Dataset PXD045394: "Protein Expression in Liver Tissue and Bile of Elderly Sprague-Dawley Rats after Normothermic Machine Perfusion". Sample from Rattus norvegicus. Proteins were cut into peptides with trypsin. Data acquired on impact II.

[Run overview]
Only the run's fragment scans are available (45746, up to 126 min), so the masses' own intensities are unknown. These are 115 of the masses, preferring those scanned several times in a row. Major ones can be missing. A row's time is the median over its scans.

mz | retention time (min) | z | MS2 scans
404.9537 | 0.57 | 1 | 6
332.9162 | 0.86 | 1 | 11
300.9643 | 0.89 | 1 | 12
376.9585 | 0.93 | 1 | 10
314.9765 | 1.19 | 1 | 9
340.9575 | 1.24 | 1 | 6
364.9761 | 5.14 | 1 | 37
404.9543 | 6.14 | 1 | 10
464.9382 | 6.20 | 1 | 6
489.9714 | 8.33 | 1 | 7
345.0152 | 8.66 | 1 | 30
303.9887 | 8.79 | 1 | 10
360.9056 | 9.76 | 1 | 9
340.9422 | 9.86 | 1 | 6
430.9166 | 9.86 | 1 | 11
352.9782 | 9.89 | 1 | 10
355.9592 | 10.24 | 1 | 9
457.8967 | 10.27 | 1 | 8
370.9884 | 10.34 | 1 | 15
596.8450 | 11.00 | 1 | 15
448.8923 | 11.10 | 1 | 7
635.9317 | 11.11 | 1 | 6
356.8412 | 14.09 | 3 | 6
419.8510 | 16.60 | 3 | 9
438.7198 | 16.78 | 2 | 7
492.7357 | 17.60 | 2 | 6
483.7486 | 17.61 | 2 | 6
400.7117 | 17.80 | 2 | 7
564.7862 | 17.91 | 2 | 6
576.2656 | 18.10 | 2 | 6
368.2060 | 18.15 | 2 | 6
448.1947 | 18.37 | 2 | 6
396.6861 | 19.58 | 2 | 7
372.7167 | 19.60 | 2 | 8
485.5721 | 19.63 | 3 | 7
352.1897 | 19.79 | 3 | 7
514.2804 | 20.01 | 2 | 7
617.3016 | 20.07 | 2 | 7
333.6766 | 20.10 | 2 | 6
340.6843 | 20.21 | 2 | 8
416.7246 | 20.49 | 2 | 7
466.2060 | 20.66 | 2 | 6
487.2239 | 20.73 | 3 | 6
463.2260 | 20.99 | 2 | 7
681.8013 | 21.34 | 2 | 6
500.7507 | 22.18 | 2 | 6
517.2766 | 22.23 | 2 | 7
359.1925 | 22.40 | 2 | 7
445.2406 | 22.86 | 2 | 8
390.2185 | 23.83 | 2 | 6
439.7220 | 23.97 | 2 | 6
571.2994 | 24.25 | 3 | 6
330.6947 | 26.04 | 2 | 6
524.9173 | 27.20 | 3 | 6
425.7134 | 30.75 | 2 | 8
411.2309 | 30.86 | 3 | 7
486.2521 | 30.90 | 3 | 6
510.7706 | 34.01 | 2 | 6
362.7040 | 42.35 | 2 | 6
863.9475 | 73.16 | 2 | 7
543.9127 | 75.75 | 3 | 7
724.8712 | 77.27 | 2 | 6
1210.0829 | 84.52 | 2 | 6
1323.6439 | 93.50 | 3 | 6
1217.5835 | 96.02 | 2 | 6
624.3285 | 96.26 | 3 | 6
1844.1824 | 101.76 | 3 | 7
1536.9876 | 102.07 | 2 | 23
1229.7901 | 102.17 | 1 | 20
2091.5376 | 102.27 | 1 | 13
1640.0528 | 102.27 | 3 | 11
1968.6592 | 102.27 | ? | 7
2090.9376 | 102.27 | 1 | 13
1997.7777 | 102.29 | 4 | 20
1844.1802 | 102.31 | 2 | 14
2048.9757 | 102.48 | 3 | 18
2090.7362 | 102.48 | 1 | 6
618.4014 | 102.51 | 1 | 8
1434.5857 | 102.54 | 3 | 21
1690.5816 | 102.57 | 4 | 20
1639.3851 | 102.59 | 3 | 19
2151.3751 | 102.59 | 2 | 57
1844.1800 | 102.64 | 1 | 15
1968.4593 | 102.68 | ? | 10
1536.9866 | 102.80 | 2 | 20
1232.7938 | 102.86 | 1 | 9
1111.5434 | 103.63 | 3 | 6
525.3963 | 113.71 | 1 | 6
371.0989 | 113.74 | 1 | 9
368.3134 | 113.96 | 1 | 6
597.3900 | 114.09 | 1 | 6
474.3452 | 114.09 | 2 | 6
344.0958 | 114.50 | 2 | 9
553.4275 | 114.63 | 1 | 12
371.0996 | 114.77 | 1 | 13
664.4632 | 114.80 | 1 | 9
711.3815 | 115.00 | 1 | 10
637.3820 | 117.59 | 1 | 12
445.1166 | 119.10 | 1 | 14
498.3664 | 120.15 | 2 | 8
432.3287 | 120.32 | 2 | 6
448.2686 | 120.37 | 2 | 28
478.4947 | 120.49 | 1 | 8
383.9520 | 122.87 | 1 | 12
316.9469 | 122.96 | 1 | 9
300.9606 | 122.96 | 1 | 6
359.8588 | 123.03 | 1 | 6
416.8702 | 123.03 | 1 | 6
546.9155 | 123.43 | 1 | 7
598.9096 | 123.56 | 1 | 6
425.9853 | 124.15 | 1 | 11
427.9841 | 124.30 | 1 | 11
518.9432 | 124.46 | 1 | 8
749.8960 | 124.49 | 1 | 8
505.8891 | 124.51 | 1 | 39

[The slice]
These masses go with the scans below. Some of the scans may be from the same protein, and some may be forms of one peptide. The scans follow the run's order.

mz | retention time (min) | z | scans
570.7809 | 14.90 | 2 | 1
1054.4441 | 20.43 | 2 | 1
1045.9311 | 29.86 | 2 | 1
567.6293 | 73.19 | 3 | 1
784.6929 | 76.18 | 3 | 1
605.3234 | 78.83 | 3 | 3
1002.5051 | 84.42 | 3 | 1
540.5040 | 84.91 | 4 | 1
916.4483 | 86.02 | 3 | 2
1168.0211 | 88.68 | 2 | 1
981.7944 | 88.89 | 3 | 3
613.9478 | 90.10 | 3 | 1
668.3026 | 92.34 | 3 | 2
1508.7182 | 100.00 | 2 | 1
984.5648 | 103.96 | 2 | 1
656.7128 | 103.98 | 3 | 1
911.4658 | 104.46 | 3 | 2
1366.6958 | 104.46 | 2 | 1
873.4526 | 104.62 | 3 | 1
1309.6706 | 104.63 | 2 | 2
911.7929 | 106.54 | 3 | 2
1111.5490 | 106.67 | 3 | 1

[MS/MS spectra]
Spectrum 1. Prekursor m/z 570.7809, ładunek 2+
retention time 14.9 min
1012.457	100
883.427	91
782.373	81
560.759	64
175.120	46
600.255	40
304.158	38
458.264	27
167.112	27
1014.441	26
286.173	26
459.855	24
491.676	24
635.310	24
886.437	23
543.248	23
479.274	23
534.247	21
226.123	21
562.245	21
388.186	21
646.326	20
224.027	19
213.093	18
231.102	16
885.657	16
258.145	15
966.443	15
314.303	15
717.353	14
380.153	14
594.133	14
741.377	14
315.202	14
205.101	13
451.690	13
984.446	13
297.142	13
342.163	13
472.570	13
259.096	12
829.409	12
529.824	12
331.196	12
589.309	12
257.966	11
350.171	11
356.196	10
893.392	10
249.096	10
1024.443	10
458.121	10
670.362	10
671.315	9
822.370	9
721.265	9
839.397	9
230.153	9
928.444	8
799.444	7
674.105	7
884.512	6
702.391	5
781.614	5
Candidate: KETFTTEER
Match confidence: very strong, 99%
From: 2-oxoadipate dehydrogenase complex component E1 (Dhtkd1, Q4KLP0)
Interpreted peaks: y1 = 175.120 | a2 = 230.153 | b2 = 258.145 | y2 = 304.158 | a3 = 331.196 | b3-NH3 = 342.163 | int. TFT = 350.171 | y4 = 534.247 | b5-H2O = 589.309 | y5 = 635.310 | y6 = 782.373 | y7 = 883.427 | b8 = 966.443 | y8 = 1012.457

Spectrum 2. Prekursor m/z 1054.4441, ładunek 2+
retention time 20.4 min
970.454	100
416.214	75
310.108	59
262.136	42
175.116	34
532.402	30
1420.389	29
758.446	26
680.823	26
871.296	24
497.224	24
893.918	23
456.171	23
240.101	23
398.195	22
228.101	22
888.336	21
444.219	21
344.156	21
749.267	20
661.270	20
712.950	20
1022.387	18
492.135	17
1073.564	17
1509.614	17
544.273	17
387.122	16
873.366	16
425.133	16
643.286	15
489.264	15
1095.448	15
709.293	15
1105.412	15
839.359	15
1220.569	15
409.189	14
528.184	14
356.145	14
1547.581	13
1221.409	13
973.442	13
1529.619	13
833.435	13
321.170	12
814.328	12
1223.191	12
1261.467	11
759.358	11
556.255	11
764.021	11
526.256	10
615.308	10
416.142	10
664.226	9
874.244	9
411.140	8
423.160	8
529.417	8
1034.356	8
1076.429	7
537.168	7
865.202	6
Candidate: QQSQEDGDYSPNGSAQPGDK
Match confidence: strong, 90%
From: 2-oxoadipate dehydrogenase complex component E1 (Dhtkd1, Q4KLP0)
Interpreted peaks: b2-NH3 = 240.101 | y2 = 262.136 | b3 = 344.156 | y4 = 416.214 | y5-H2O = 526.256 | y5 = 544.273 | y6 = 615.308 | y8 = 759.358 | b8-NH3 = 871.296 | b8 = 888.336 | y10 = 970.454 | b9-NH3 = 1034.356 | y12 = 1220.569 | b15-NH3 = 1547.581

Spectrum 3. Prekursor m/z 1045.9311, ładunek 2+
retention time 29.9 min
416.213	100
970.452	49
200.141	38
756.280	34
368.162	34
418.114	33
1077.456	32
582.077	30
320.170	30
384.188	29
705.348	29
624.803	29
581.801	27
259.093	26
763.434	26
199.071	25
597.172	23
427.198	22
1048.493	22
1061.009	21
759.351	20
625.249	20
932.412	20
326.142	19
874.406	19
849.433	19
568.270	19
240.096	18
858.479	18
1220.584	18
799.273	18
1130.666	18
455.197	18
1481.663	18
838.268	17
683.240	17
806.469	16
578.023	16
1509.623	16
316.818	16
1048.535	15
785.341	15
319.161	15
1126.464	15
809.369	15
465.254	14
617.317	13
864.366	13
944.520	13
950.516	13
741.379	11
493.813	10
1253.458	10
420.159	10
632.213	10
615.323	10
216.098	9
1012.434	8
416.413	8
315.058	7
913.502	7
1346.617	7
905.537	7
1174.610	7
Against scan 2, the neutral mass is about 17.03 Da lighter. The peaks in common include scan 2's y4, y8 and y10.
Candidate: [Gln->pyro-Glu]-QQSQEDGDYSPNGSAQPGDK
Match confidence: strong, 90%
From: 2-oxoadipate dehydrogenase complex component E1 (Dhtkd1, Q4KLP0)
Interpreted peaks: b2 = 240.096 | y3 = 319.161 | y4 = 416.213 | b4 = 455.197 | b7 = 756.280 | y8 = 759.351 | y10 = 970.452

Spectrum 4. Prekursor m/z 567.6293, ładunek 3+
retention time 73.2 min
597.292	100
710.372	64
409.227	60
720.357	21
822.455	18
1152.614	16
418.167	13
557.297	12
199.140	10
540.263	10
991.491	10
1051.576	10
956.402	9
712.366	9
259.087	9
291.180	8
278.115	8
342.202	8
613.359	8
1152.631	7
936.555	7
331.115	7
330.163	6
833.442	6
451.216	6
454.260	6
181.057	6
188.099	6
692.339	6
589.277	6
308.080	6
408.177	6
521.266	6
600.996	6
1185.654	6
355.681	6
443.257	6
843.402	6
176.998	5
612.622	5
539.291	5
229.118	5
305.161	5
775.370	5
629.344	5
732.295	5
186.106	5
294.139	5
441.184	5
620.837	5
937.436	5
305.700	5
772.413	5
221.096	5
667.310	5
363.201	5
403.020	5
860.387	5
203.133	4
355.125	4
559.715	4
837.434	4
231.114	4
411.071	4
Candidate: SAYGGITDIIIGMPHR
Match confidence: strong, 90%
From: 2-oxoadipate dehydrogenase complex component E1 (Dhtkd1, Q4KLP0)
Interpreted peaks: int. DI = 229.118 | a3 = 294.139 | int. ITD = 330.163 | int. DII = 342.202 | y3 = 409.227 | b5-H2O = 418.167 | y4 = 540.263 | y5 = 597.292 | y6 = 710.372 | y8 = 936.555 | b10 = 991.491 | y9 = 1051.576 | y10 = 1152.614

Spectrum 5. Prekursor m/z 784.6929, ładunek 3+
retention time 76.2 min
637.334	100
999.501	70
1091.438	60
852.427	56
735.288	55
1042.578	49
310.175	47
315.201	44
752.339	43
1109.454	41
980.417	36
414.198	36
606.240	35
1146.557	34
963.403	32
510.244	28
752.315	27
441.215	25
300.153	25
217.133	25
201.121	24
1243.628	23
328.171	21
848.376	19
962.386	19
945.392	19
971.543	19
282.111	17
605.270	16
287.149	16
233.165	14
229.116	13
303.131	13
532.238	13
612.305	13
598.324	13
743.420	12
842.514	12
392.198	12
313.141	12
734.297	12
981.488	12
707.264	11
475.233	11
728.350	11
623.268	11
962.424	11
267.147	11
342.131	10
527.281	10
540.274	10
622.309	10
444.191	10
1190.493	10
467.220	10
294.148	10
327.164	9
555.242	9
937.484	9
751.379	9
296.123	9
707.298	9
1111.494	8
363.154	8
Candidate: QWGHNELDEPFFTNPVMYK
Match confidence: very strong, 99%
From: 2-oxoadipate dehydrogenase complex component E1 (Dhtkd1, Q4KLP0)
Interpreted peaks: int. LD-CO = 201.121 | int. LD = 229.116 | a2 = 287.149 | b5-H2O 2+ = 303.131 | y2 = 310.175 | int. DEP = 342.131 | int. PFF = 392.198 | y3 = 441.215 | y4 = 540.274 | b9 2+ = 555.242 | b5-NH3 = 606.240 | y10 2+ = 622.309 | b5 = 623.268 | y5 = 637.334 | b6-H2O = 734.297 | b6-NH3 = 735.288 | y6 = 751.379 | b6 = 752.315 | b7-NH3 = 848.376 | y7 = 852.427 | b8-H2O = 962.424 | b8-NH3 = 963.403 | b8 = 980.417 | y8-H2O = 981.488 | y8 = 999.501 | b9-H2O = 1091.438 | b9 = 1109.454 | y9 = 1146.557 | y10 = 1243.628

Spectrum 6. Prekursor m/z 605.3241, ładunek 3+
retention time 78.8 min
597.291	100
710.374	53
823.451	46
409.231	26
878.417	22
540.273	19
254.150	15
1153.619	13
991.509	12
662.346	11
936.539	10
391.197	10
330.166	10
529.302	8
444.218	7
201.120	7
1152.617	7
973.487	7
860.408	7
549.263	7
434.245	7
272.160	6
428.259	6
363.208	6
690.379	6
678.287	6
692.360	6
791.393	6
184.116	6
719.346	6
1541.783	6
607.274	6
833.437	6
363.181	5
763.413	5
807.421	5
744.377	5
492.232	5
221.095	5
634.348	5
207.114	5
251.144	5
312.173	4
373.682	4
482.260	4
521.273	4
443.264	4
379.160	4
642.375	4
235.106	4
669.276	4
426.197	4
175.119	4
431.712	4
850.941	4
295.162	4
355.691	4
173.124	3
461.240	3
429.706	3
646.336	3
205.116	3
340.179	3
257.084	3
Relative to scan 4, the neutral mass is about 113.08 Da heavier. Recurring here: that scan's y3, y4, y5, y6, y8 and y10.
Candidate: LSAYGGITDIIIGMPHR
Match confidence: very strong, 99%
From: 2-oxoadipate dehydrogenase complex component E1 (Dhtkd1, Q4KLP0)
Interpreted peaks: y1 = 175.119 | b2 = 201.120 | y3 2+ = 205.116 | int. AY-CO = 207.114 | int. AY = 235.106 | b3-H2O = 254.150 | b3 = 272.160 | y2 = 312.173 | int. ITD = 330.166 | y6 2+ = 355.691 | int. SAYG = 379.160 | int. YGGI = 391.197 | y3 = 409.231 | a6 = 521.273 | y4 = 540.273 | b6 = 549.263 | y5 = 597.291 | b7 = 662.346 | y13 2+ = 690.379 | y6 = 710.374 | b8 = 763.413 | y15 2+ = 807.421 | y7 = 823.451 | y16 2+ = 850.941 | b9-H2O = 860.408 | b9 = 878.417 | y8 = 936.539 | b10-H2O = 973.487 | b10 = 991.509 | y10 = 1152.617

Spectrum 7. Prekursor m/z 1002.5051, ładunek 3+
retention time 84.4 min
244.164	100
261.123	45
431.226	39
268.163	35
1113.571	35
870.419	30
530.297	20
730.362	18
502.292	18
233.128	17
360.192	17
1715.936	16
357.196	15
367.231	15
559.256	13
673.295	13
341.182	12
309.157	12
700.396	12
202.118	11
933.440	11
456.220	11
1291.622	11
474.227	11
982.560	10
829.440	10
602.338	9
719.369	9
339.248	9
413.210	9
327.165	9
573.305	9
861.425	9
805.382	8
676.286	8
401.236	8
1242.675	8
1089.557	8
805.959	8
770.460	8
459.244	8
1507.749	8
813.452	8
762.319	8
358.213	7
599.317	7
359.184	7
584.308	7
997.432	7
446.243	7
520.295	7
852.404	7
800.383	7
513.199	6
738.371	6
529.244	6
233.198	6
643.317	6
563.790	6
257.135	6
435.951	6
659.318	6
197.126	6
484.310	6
Candidate: YPVAVSTLEEMAPGTAFKPVIGDSSVDPK
Match confidence: strong, 90%
From: 2-oxoadipate dehydrogenase complex component E1 (Dhtkd1, Q4KLP0)
Interpreted peaks: a2 = 233.128 | y2 = 244.164 | b2 = 261.123 | int. PVA = 268.163 | int. APGT = 327.165 | y3-H2O = 341.182 | b3 = 360.192 | int. PVAV = 367.231 | int. VSTL = 401.236 | b4-H2O = 413.210 | b4 = 431.226 | b5 = 530.297 | b6-H2O = 599.317 | b8-H2O = 813.452 | b10 = 1089.557 | y11 = 1113.571 | b12 = 1291.622

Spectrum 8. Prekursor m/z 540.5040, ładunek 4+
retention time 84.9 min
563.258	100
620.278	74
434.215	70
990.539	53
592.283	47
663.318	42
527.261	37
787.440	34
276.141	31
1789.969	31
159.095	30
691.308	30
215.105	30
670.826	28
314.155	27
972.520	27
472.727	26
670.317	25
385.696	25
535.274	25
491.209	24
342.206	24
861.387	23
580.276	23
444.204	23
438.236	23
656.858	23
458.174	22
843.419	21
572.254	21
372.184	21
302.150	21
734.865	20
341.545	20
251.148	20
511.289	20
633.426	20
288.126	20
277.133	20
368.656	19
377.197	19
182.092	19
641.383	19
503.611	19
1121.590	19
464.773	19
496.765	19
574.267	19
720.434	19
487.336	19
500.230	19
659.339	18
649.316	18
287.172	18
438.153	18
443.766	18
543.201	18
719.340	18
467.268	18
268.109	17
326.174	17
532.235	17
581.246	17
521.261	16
Candidate: RYGGEGAESMMGFFHELLK
Match confidence: strong, 90%
From: 2-oxoadipate dehydrogenase complex component E1 (Dhtkd1, Q4KLP0)
Interpreted peaks: b3 = 377.197 | b4 = 434.215 | y7 2+ = 467.268 | int. FHEL = 527.261 | b5 = 563.258 | a6 = 592.283 | b6 = 620.278 | a7 = 663.318 | b7 = 691.308 | y12 2+ = 734.865 | y8-H2O = 972.520 | y8 = 990.539 | y9 = 1121.590

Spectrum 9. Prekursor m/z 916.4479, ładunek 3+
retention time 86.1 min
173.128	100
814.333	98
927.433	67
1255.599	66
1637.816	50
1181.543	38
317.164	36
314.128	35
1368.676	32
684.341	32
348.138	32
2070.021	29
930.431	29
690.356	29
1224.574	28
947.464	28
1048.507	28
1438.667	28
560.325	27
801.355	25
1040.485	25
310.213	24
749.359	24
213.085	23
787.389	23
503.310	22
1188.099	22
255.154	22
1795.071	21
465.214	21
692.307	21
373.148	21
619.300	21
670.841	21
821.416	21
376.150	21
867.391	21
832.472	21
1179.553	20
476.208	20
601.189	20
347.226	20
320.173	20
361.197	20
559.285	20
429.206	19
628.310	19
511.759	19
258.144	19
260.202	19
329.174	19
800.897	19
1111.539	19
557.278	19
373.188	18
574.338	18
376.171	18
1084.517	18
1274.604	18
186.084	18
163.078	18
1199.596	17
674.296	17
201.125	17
Candidate: SIPDTYAEHLIASGLMTQEEVSDIK
Match confidence: strong, 90%
From: 2-oxoadipate dehydrogenase complex component E1 (Dhtkd1, Q4KLP0)
Interpreted peaks: a2 = 173.128 | b2 = 201.125 | y2 = 260.202 | y6 = 690.356 | y8-NH3 = 930.431 | y8 = 947.464 | y9 = 1048.507 | y10 = 1179.553

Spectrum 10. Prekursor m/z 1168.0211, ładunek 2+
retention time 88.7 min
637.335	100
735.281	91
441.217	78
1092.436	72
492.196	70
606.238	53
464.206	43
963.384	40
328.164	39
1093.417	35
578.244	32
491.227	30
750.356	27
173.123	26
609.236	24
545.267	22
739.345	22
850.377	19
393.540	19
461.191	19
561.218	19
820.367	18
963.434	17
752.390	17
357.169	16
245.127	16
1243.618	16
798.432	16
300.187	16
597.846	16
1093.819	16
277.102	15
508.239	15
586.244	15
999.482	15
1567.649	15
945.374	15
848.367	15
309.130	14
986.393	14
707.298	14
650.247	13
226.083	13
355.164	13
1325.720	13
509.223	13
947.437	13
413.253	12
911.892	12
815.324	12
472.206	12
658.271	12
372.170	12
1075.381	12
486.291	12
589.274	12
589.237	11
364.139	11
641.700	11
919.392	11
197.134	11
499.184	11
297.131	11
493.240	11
Against scan 5, the neutral mass is about 17.03 Da lighter. The peaks in common include scan 5's y3, y5, y8 and y10. Shifted by that mass: scan 5's b5 to 606.238, b6 to 735.281, b8 to 963.384, b9 to 1092.436.
Candidate: [Gln->pyro-Glu]-QWGHNELDEPFFTNPVMYK
Match confidence: very strong, 99%
From: 2-oxoadipate dehydrogenase complex component E1 (Dhtkd1, Q4KLP0)
Interpreted peaks: int. PF = 245.127 | int. GHN = 309.130 | y3 = 441.217 | int. PVMY = 491.227 | b4 = 492.196 | int. PFFT = 493.240 | a5 = 578.244 | b10-H2O 2+ = 586.244 | b5 = 606.238 | y5 = 637.335 | b6 = 735.281 | a7 = 820.367 | b7 = 848.367 | b8-H2O = 945.374 | b8 = 963.384 | y8 = 999.482 | b9 = 1092.436 | y10 = 1243.618 | b13-NH3 = 1567.649

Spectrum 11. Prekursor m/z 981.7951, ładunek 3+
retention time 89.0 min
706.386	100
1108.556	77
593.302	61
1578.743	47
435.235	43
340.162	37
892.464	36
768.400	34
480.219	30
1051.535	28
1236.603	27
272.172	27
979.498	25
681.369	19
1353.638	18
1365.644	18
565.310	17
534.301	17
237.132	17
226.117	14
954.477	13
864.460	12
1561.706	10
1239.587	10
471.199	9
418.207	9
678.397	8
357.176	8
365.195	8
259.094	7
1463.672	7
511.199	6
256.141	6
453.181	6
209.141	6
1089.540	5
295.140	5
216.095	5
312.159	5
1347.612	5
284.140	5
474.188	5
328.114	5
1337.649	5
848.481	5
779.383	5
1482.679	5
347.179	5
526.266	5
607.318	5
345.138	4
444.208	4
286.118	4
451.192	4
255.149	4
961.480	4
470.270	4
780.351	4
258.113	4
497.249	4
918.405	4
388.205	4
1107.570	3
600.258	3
Candidate: HVQDIIWSQEEPQNMGPWSFVYPR
Match confidence: very strong, 99%
From: 2-oxoadipate dehydrogenase complex component E1 (Dhtkd1, Q4KLP0)
Interpreted peaks: a2 = 209.141 | int. SQ = 216.095 | int. PQ = 226.117 | b2 = 237.132 | y2-NH3 = 255.149 | int. EE = 259.094 | y2 = 272.172 | int. PW = 284.140 | int. PQN = 340.162 | int. SQE = 345.138 | b3-H2O = 347.179 | int. QDI = 357.176 | b3 = 365.195 | y3-NH3 = 418.207 | y3 = 435.235 | int. PQNM = 471.199 | b4 = 480.219 | y8 2+ = 526.266 | y4 = 534.301 | a5 = 565.310 | b5 = 593.302 | y5 = 681.369 | b6 = 706.386 | y6 = 768.400 | b7 = 892.464 | b15 2+ = 918.405 | y7 = 954.477 | b8-H2O = 961.480 | b8 = 979.498 | y8 = 1051.535 | b9-H2O = 1089.540 | b9 = 1107.570 | y9 = 1108.556 | b10 = 1236.603 | y10 = 1239.587 | a11 = 1337.649 | b11-H2O = 1347.612 | y11 = 1353.638 | b11 = 1365.644 | y12-H2O = 1463.672 | y13-NH3 = 1561.706 | y13 = 1578.743

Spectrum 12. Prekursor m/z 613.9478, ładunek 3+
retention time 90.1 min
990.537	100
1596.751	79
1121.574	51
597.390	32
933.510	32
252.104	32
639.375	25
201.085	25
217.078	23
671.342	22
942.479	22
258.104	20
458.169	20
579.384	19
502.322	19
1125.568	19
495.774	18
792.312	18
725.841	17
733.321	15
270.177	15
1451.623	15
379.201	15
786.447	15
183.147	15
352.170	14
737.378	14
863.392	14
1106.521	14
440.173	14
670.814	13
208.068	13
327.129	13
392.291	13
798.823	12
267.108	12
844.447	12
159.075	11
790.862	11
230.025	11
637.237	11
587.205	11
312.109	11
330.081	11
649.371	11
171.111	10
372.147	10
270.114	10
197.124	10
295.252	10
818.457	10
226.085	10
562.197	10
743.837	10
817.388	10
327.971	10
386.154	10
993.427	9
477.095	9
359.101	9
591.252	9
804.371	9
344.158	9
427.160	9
Compared with scan 8, this peptide measures about 319.17 Da lighter. The peaks in common include scan 8's y8 and y9. Moved by the same mass: that scan's b7 to 372.147 (b5 here).
Candidate: GGEGAESMMGFFHELLK
Match confidence: very strong, 99%
From: 2-oxoadipate dehydrogenase complex component E1 (Dhtkd1, Q4KLP0)
Interpreted peaks: b3-H2O = 226.085 | int. EGA = 258.104 | b5 = 372.147 | y8 2+ = 495.774 | y4 = 502.322 | y5 = 639.375 | y12-H2O 2+ = 725.841 | y6 = 786.447 | y15 2+ = 863.392 | y7 = 933.510 | y8 = 990.537 | y9 = 1121.574 | y14 = 1596.751

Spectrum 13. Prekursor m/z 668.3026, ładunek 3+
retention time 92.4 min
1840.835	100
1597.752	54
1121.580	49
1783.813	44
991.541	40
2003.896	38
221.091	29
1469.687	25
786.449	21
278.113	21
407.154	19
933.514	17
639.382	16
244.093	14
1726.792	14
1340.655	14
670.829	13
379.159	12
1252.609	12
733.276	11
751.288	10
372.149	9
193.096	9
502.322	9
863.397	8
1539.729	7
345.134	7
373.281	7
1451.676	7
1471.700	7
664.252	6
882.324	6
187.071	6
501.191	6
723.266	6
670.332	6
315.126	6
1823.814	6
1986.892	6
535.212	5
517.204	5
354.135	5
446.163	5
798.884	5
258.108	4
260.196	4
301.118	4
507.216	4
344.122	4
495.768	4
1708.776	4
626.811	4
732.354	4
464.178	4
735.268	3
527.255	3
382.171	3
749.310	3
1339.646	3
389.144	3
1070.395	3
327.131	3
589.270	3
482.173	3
Against scan 8, this peptide measures about 156.10 Da lighter. Shared peaks include scan 8's y9. Moved by the same mass: scan 8's b3 to 221.091 (b2 here), b4 to 278.113 (b3 here), b5 to 407.154 (b4 here), b6 to 464.178 (b5 here), b7 to 535.212 (b6 here).
Candidate: YGGEGAESMMGFFHELLK
Match confidence: very strong, 99%
From: 2-oxoadipate dehydrogenase complex component E1 (Dhtkd1, Q4KLP0)
Interpreted peaks: int. GE = 187.071 | a2 = 193.096 | b2 = 221.091 | int. GGE = 244.093 | int. EGA = 258.108 | y2 = 260.196 | b3 = 278.113 | int. GEGA = 315.126 | y3 = 373.281 | a4 = 379.159 | b4-H2O = 389.144 | b4 = 407.154 | b5-H2O = 446.163 | b5 = 464.178 | y8 2+ = 495.768 | y4 = 502.322 | a6 = 507.216 | b6-H2O = 517.204 | b6 = 535.212 | y10 2+ = 626.811 | y5 = 639.382 | b7 = 664.252 | y11 2+ = 670.332 | b8-H2O = 733.276 | b8 = 751.288 | y6 = 786.449 | y14 2+ = 798.884 | y15 2+ = 863.397 | b9 = 882.324 | y7 = 933.514 | b11 = 1070.395 | y9 = 1121.580 | y10 = 1252.609 | y11 = 1339.646 | y12-NH3 = 1451.676 | y13 = 1539.729 | y15-NH3 = 1708.776

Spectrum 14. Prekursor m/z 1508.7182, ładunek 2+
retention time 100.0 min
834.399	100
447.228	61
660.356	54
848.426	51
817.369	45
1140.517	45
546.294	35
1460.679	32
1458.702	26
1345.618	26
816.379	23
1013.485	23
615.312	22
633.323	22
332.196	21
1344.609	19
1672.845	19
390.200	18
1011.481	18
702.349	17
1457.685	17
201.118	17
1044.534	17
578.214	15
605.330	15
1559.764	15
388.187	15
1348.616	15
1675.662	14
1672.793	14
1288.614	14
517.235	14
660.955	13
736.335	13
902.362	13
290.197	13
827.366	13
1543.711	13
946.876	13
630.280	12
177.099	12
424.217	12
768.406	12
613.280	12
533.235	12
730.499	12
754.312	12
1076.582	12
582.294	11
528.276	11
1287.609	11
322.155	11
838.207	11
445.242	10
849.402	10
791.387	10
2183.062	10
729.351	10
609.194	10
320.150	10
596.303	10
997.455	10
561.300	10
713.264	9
Candidate: GFLEVSNSPLSEEAVLGFEYGMSIESPK
Match confidence: very strong, 99%
From: 2-oxoadipate dehydrogenase complex component E1 (Dhtkd1, Q4KLP0)
Interpreted peaks: a2 = 177.099 | int. FLE = 390.200 | b4 = 447.228 | b5-H2O = 528.276 | b5 = 546.294 | a6 = 605.330 | b6-H2O = 615.312 | b6 = 633.323 | y6 = 660.356 | b7-H2O = 729.351 | y7 = 791.387 | b8-H2O = 816.379 | b8-NH3 = 817.369 | b8 = 834.399 | y8 = 848.426 | y9 = 1011.481 | b10 = 1044.534 | y10 = 1140.517 | y11 = 1287.609 | y11 13C = 1288.614 | y12 = 1344.609 | y12 13C = 1345.618 | y13 = 1457.685 | b14 = 1460.679 | b15 = 1559.764 | b16 = 1672.845 | y20 = 2183.062

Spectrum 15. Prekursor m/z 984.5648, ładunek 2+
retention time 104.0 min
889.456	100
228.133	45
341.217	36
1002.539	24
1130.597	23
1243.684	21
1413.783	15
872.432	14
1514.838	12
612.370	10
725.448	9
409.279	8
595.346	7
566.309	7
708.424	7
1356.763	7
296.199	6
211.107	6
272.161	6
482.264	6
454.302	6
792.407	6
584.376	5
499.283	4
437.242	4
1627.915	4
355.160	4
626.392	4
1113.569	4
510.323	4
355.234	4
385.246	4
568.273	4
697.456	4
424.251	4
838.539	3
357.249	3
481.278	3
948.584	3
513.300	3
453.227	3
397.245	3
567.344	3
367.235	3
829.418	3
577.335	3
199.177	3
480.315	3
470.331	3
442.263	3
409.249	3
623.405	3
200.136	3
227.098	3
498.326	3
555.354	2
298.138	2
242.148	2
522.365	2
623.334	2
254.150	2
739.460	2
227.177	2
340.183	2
Candidate: LNLLTGLLQLPPELMFR
Match confidence: very strong, 99%
From: 2-oxoadipate dehydrogenase complex component E1 (Dhtkd1, Q4KLP0)
Interpreted peaks: a2 = 200.136 | b2-NH3 = 211.107 | int. LL = 227.177 | b2 = 228.133 | int. LQ = 242.148 | int. LTG-H2O = 254.150 | int. LTG = 272.161 | int. PEL = 340.183 | b3 = 341.217 | int. LLQ = 355.234 | int. LLTG = 385.246 | int. NLLT = 442.263 | y3 = 453.227 | b4 = 454.302 | b5 = 555.354 | y4 = 566.309 | a6 = 584.376 | b6-NH3 = 595.346 | b6 = 612.370 | a7 = 697.456 | b7-NH3 = 708.424 | b7 = 725.448 | y6 = 792.407 | b8 = 838.539 | y7-NH3 = 872.432 | y7 = 889.456 | b9-H2O = 948.584 | y8 = 1002.539 | y9-NH3 = 1113.569 | y9 = 1130.597 | y10 = 1243.684 | y11 = 1356.763 | y12 = 1413.783 | y13 = 1514.838 | y14 = 1627.915

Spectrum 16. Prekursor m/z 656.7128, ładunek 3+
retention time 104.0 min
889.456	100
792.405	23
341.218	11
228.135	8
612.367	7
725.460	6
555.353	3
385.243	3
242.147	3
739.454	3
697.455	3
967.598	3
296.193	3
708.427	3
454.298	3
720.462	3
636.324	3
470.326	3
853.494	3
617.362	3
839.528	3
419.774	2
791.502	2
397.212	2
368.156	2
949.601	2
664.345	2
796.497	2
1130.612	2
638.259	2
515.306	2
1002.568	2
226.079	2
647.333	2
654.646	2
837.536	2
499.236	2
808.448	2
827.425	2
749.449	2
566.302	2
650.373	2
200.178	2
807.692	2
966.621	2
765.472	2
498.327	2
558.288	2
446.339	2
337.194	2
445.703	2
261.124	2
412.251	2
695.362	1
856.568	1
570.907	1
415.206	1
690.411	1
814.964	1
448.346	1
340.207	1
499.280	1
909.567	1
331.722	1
Same neutral mass as scan 15, at another charge and at about the same time. The peaks in common include scan 15's b4, b5, b6, b7, y4, y6, y7 and y9.
Candidate: LNLLTGLLQLPPELMFR
Match confidence: very strong, 99%
From: 2-oxoadipate dehydrogenase complex component E1 (Dhtkd1, Q4KLP0)
Interpreted peaks: b2 = 228.135 | b3 = 341.218 | int. LLTG = 385.243 | b4 = 454.298 | b5 = 555.353 | y4 = 566.302 | b6 = 612.367 | y5 = 695.362 | b7-NH3 = 708.427 | b7 = 725.460 | y6 = 792.405 | y7 = 889.456 | y9 = 1130.612

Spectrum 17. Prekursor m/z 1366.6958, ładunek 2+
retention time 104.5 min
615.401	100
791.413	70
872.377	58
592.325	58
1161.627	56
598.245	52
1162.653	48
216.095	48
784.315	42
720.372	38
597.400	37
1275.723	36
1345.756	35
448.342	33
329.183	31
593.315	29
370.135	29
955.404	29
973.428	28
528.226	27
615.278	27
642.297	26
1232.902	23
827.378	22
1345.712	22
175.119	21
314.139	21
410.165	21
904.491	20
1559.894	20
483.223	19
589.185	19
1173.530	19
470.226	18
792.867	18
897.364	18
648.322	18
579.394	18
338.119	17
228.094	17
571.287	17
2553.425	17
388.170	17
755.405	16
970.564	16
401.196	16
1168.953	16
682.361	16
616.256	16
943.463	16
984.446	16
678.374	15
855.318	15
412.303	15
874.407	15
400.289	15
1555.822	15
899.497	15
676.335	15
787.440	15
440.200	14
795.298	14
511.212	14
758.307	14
Candidate: NGTNLDWATAETLALGSLLAQGFNVR
Match confidence: strong, 90%
From: 2-oxoadipate dehydrogenase complex component E1 (Dhtkd1, Q4KLP0)
Interpreted peaks: y1 = 175.119 | int. TNL = 329.183 | b4-NH3 = 370.135 | b5-NH3 = 483.223 | y5 = 592.325 | b6-NH3 = 598.245 | b6 = 615.278 | y6 = 720.372 | b7-NH3 = 784.315 | y7 = 791.413 | b8 = 872.377 | y8 = 904.491 | b9 = 973.428 | y11 = 1161.627 | b11 = 1173.530 | y13 = 1345.756 | y15 = 1559.894

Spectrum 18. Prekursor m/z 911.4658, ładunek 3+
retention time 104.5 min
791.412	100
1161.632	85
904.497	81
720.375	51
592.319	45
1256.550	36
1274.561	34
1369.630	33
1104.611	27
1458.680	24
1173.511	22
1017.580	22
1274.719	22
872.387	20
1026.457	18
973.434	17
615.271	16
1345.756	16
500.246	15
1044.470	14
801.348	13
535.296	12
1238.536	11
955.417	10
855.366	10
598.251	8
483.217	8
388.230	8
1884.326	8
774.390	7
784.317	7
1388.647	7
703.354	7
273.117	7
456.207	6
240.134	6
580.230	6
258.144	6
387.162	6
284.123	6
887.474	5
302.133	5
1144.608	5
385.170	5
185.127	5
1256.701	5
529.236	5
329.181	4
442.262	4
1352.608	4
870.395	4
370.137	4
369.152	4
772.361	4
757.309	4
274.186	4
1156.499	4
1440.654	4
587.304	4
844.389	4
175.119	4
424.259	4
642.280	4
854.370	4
The same neutral mass as scan 17, in a different charge state and at about the same time. Shared peaks include that scan's b11, y1, y5, y6, y7, y8, y11 and y13.
Candidate: NGTNLDWATAETLALGSLLAQGFNVR
Match confidence: very strong, 99%
From: 2-oxoadipate dehydrogenase complex component E1 (Dhtkd1, Q4KLP0)
Interpreted peaks: y1 = 175.119 | int. LA = 185.127 | int. LGS-H2O = 240.134 | int. LGS = 258.144 | b3 = 273.117 | y2 = 274.186 | int. TAE-H2O = 284.123 | int. TAE = 302.133 | int. TNL = 329.181 | b4-H2O = 369.152 | b4-NH3 = 370.137 | b4 = 387.162 | y3 = 388.230 | b5-NH3 = 483.217 | b5 = 500.246 | int. NLDW = 529.236 | y4 = 535.296 | y5 = 592.319 | b6 = 615.271 | y6-NH3 = 703.354 | y6 = 720.375 | y7-NH3 = 774.390 | b7-NH3 = 784.317 | y7 = 791.412 | b7 = 801.348 | a8 = 844.389 | b8-H2O = 854.370 | b8-NH3 = 855.366 | b8 = 872.387 | y8-NH3 = 887.474 | y8 = 904.497 | b9-H2O = 955.417 | b9 = 973.434 | y9 = 1017.580 | b10-H2O = 1026.457 | b10 = 1044.470 | y10 = 1104.611 | y11-NH3 = 1144.608 | y11 = 1161.632 | b11 = 1173.511 | b12-H2O = 1256.550 | y12-H2O = 1256.701 | b12 = 1274.561 | y12 = 1274.719 | y13 = 1345.756 | b13-H2O = 1369.630 | b14 = 1458.680

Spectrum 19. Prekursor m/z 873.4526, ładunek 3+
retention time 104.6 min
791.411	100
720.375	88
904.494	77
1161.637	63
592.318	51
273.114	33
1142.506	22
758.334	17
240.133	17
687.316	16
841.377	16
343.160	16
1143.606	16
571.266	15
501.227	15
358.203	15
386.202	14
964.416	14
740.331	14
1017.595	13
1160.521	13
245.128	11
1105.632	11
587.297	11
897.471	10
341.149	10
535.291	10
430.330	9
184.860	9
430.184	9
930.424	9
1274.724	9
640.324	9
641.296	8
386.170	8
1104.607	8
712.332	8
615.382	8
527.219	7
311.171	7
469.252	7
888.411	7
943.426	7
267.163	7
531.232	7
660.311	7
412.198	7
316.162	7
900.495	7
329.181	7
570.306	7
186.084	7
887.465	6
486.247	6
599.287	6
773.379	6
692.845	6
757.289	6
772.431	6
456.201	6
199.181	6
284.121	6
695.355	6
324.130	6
Compared with scan 18, the neutral mass is about 114.04 Da lighter. Recurring here: scan 18's y5, y6, y7, y8, y9, y10, y11 and y12. Shifted by that mass: scan 18's b5 to 386.202 (b4 here), b6 to 501.227 (b5 here), b7 to 687.316 (b6 here), b8 to 758.334 (b7 here), b10 to 930.424 (b9 here).
Candidate: GTNLDWATAETLALGSLLAQGFNVR
Match confidence: very strong, 99%
From: 2-oxoadipate dehydrogenase complex component E1 (Dhtkd1, Q4KLP0)
Interpreted peaks: a3 = 245.128 | b3 = 273.114 | int. TNL-H2O = 311.171 | int. TNL = 329.181 | int. NLD = 343.160 | b4 = 386.202 | b5 = 501.227 | y4 = 535.291 | y5 = 592.318 | b6 = 687.316 | y6 = 720.375 | b7-H2O = 740.331 | b7 = 758.334 | y7 = 791.411 | b8-H2O = 841.377 | y8-NH3 = 887.465 | y8 = 904.494 | b9 = 930.424 | y9 = 1017.595 | y10 = 1104.607 | b11-H2O = 1142.506 | y11-H2O = 1143.606 | b11 = 1160.521 | y11 = 1161.637 | y12 = 1274.724

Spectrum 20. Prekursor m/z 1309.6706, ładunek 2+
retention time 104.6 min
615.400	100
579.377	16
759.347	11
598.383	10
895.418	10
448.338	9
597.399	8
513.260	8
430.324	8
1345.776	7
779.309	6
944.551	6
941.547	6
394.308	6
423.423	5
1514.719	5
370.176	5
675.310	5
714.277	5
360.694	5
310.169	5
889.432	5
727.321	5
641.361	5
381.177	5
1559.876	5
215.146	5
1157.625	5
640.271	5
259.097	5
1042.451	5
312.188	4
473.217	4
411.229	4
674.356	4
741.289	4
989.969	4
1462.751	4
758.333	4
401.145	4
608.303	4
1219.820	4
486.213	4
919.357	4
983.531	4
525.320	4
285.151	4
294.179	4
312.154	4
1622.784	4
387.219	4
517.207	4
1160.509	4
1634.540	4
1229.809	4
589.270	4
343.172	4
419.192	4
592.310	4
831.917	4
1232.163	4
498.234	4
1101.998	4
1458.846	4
The same neutral mass as scan 19, at another charge and at about the same time. Recurring here: scan 19's b7, b11 and y5.
Candidate: GTNLDWATAETLALGSLLAQGFNVR
Match confidence: weak, 50%
From: 2-oxoadipate dehydrogenase complex component E1 (Dhtkd1, Q4KLP0), if the peptide is right
Interpreted peaks: y5 = 592.310 | b7 = 758.333 | b10-NH3 = 1042.451 | b11 = 1160.509 | y13 = 1345.776 | y14 = 1458.846 | b15 = 1514.719 | y15 = 1559.876

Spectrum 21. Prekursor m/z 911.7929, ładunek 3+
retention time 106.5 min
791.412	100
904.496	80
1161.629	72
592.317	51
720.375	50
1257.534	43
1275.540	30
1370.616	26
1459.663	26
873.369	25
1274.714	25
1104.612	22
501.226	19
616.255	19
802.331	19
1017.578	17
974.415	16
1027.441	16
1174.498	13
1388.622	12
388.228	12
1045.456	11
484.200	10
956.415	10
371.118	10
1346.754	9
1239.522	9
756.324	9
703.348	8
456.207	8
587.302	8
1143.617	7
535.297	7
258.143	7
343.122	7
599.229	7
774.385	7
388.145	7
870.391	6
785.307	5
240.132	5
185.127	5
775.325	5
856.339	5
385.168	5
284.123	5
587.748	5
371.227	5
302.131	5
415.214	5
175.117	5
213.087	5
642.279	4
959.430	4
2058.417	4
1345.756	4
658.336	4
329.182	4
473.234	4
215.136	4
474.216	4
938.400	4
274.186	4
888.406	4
Relative to scan 17, this peptide measures about 0.98 Da heavier. Recurring here: scan 17's y1, y5, y6, y7, y8, y11 and y13. Moved by the same mass: that scan's b6 to 616.255, b8 to 873.369, b9 to 974.415, b11 to 1174.498.
Candidate: N[Deamidated]GTNLDWATAETLALGSLLAQGFNVR
Match confidence: strong, 90%
From: 2-oxoadipate dehydrogenase complex component E1 (Dhtkd1, Q4KLP0)
Interpreted peaks: y1 = 175.117 | int. LA = 185.127 | int. TL = 215.136 | int. LGS-H2O = 240.132 | int. LGS = 258.143 | y2 = 274.186 | int. TAE-H2O = 284.123 | int. TAE = 302.131 | int. TNL = 329.182 | b4-NH3 = 371.118 | int. LGSL = 371.227 | b4 = 388.145 | y3 = 388.228 | int. AETL = 415.214 | a5 = 473.234 | b5-NH3 = 484.200 | b5 = 501.226 | y4 = 535.297 | y5 = 592.317 | b6-NH3 = 599.229 | b6 = 616.255 | y6-NH3 = 703.348 | y6 = 720.375 | y7-NH3 = 774.385 | b7-NH3 = 785.307 | y7 = 791.412 | b7 = 802.331 | b8-NH3 = 856.339 | b8 = 873.369 | y8 = 904.496 | b9-H2O = 956.415 | b9 = 974.415 | y9 = 1017.578 | b10-H2O = 1027.441 | b10 = 1045.456 | y10 = 1104.612 | y11-H2O = 1143.617 | y11 = 1161.629 | b11 = 1174.498 | b12-H2O = 1257.534 | y12 = 1274.714 | b12 = 1275.540 | y13 = 1345.756 | b13-H2O = 1370.616 | b13 = 1388.622 | b14 = 1459.663

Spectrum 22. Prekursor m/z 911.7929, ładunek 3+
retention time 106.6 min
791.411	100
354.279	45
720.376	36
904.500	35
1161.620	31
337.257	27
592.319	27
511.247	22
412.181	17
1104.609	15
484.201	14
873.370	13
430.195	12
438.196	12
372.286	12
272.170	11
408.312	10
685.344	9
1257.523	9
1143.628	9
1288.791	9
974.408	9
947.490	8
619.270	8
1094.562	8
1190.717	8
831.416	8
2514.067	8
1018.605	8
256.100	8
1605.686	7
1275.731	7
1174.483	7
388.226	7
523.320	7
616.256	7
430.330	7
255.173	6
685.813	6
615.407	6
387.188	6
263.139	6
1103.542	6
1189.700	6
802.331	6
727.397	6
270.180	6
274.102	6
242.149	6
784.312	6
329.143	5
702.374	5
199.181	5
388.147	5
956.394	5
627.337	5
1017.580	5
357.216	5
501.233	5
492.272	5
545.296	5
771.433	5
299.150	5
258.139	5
The same precursor as scan 21 and at about the same time. Shared peaks include scan 21's y3, y5, y6, y7, y8, y9, y10 and y11.
Candidate: N[Deamidated]GTNLDWATAETLALGSLLAQGFNVR
Match confidence: strong, 95%
From: 2-oxoadipate dehydrogenase complex component E1 (Dhtkd1, Q4KLP0)
Interpreted peaks: int. ALG = 242.149 | b3 = 274.102 | b4 = 388.147 | y3 = 388.226 | b5-NH3 = 484.201 | b5 = 501.233 | y5 = 592.319 | b6 = 616.256 | y6 = 720.376 | y15-H2O 2+ = 771.433 | b7-H2O = 784.312 | y7 = 791.411 | b7 = 802.331 | b8 = 873.370 | y8 = 904.500 | b9-H2O = 956.394 | b9 = 974.408 | y9 = 1017.580 | y10 = 1104.609 | y11-H2O = 1143.628 | y11 = 1161.620 | b11 = 1174.483 | b12-H2O = 1257.523

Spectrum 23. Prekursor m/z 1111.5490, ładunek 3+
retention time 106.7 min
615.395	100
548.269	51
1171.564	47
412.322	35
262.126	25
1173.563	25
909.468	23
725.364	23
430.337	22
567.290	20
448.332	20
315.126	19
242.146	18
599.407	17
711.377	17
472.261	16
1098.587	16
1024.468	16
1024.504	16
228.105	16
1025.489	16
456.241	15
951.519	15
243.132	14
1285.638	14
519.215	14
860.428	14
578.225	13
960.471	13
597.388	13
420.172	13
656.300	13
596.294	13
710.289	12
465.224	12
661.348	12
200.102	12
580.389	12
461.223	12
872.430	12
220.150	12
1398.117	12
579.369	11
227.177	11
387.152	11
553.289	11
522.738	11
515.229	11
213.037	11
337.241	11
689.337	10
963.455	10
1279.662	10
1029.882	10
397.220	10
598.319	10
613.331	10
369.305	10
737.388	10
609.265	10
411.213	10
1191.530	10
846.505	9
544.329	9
Candidate: LLPLWEAQFGDFFN[Deamidated]GAQIIFDTFISGGEAK
Match confidence: moderate, 80%
Not ruled out: LLPLWEAQFGDFFNGAQ[Deamidated]IIFDTFISGGEAK - very weak, 5%
From: 2-oxoadipate dehydrogenase complex component E1 (Dhtkd1, Q4KLP0)
Interpreted peaks (first sequence): b2 = 227.177 | y6 = 548.269 | y7 = 661.348 | y9 = 909.468 | b8 = 951.519 | y10 = 1024.504 | b9 = 1098.587 | y11 = 1171.564

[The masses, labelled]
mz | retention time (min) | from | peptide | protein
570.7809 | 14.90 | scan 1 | KETFTTEER | Dhtkd1
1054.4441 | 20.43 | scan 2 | QQSQEDGDYSPNGSAQPGDK | Dhtkd1
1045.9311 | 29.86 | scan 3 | [Gln->pyro-Glu]-QQSQEDGDYSPNGSAQPGDK | Dhtkd1
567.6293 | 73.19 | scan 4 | SAYGGITDIIIGMPHR | Dhtkd1
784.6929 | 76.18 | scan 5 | QWGHNELDEPFFTNPVMYK | Dhtkd1
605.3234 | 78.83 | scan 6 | LSAYGGITDIIIGMPHR | Dhtkd1
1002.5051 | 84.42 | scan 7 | YPVAVSTLEEMAPGTAFKPVIGDSSVDPK | Dhtkd1
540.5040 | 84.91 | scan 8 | RYGGEGAESMMGFFHELLK | Dhtkd1
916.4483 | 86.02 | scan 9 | SIPDTYAEHLIASGLMTQEEVSDIK | Dhtkd1
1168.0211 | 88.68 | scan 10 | [Gln->pyro-Glu]-QWGHNELDEPFFTNPVMYK | Dhtkd1
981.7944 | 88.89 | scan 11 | HVQDIIWSQEEPQNMGPWSFVYPR | Dhtkd1
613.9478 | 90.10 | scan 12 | GGEGAESMMGFFHELLK | Dhtkd1
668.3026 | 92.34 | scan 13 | YGGEGAESMMGFFHELLK | Dhtkd1
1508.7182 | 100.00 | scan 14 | GFLEVSNSPLSEEAVLGFEYGMSIESPK | Dhtkd1
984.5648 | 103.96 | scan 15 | LNLLTGLLQLPPELMFR | Dhtkd1
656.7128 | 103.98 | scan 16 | LNLLTGLLQLPPELMFR | Dhtkd1
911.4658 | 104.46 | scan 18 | NGTNLDWATAETLALGSLLAQGFNVR | Dhtkd1
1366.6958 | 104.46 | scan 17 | NGTNLDWATAETLALGSLLAQGFNVR | Dhtkd1
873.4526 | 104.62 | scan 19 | GTNLDWATAETLALGSLLAQGFNVR | Dhtkd1
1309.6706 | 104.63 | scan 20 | GTNLDWATAETLALGSLLAQGFNVR (uncertain) | Dhtkd1, if the peptide is right
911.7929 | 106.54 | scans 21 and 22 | N[Deamidated]GTNLDWATAETLALGSLLAQGFNVR | Dhtkd1
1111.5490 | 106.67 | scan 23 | LLPLWEAQFGDFFN[Deamidated]GAQIIFDTFISGGEAK (uncertain) | Dhtkd1

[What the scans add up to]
- Scans 1, 2, 3, 4, 5, 6, 7, 8, 9, 10, 11, 12, 13, 14, 15, 16, 17, 18, 19, 21, 22 and 23: 16 peptides of 2-oxoadipate dehydrogenase complex component E1 (Dhtkd1, Q4KLP0). These scans cover residues 155-163, 189-224, 227-243, 305-324, 432-450, 457-481, 565-590, 629-686, 772-800 and 855-878 of its 920 residues. Scan 20 may belong here too.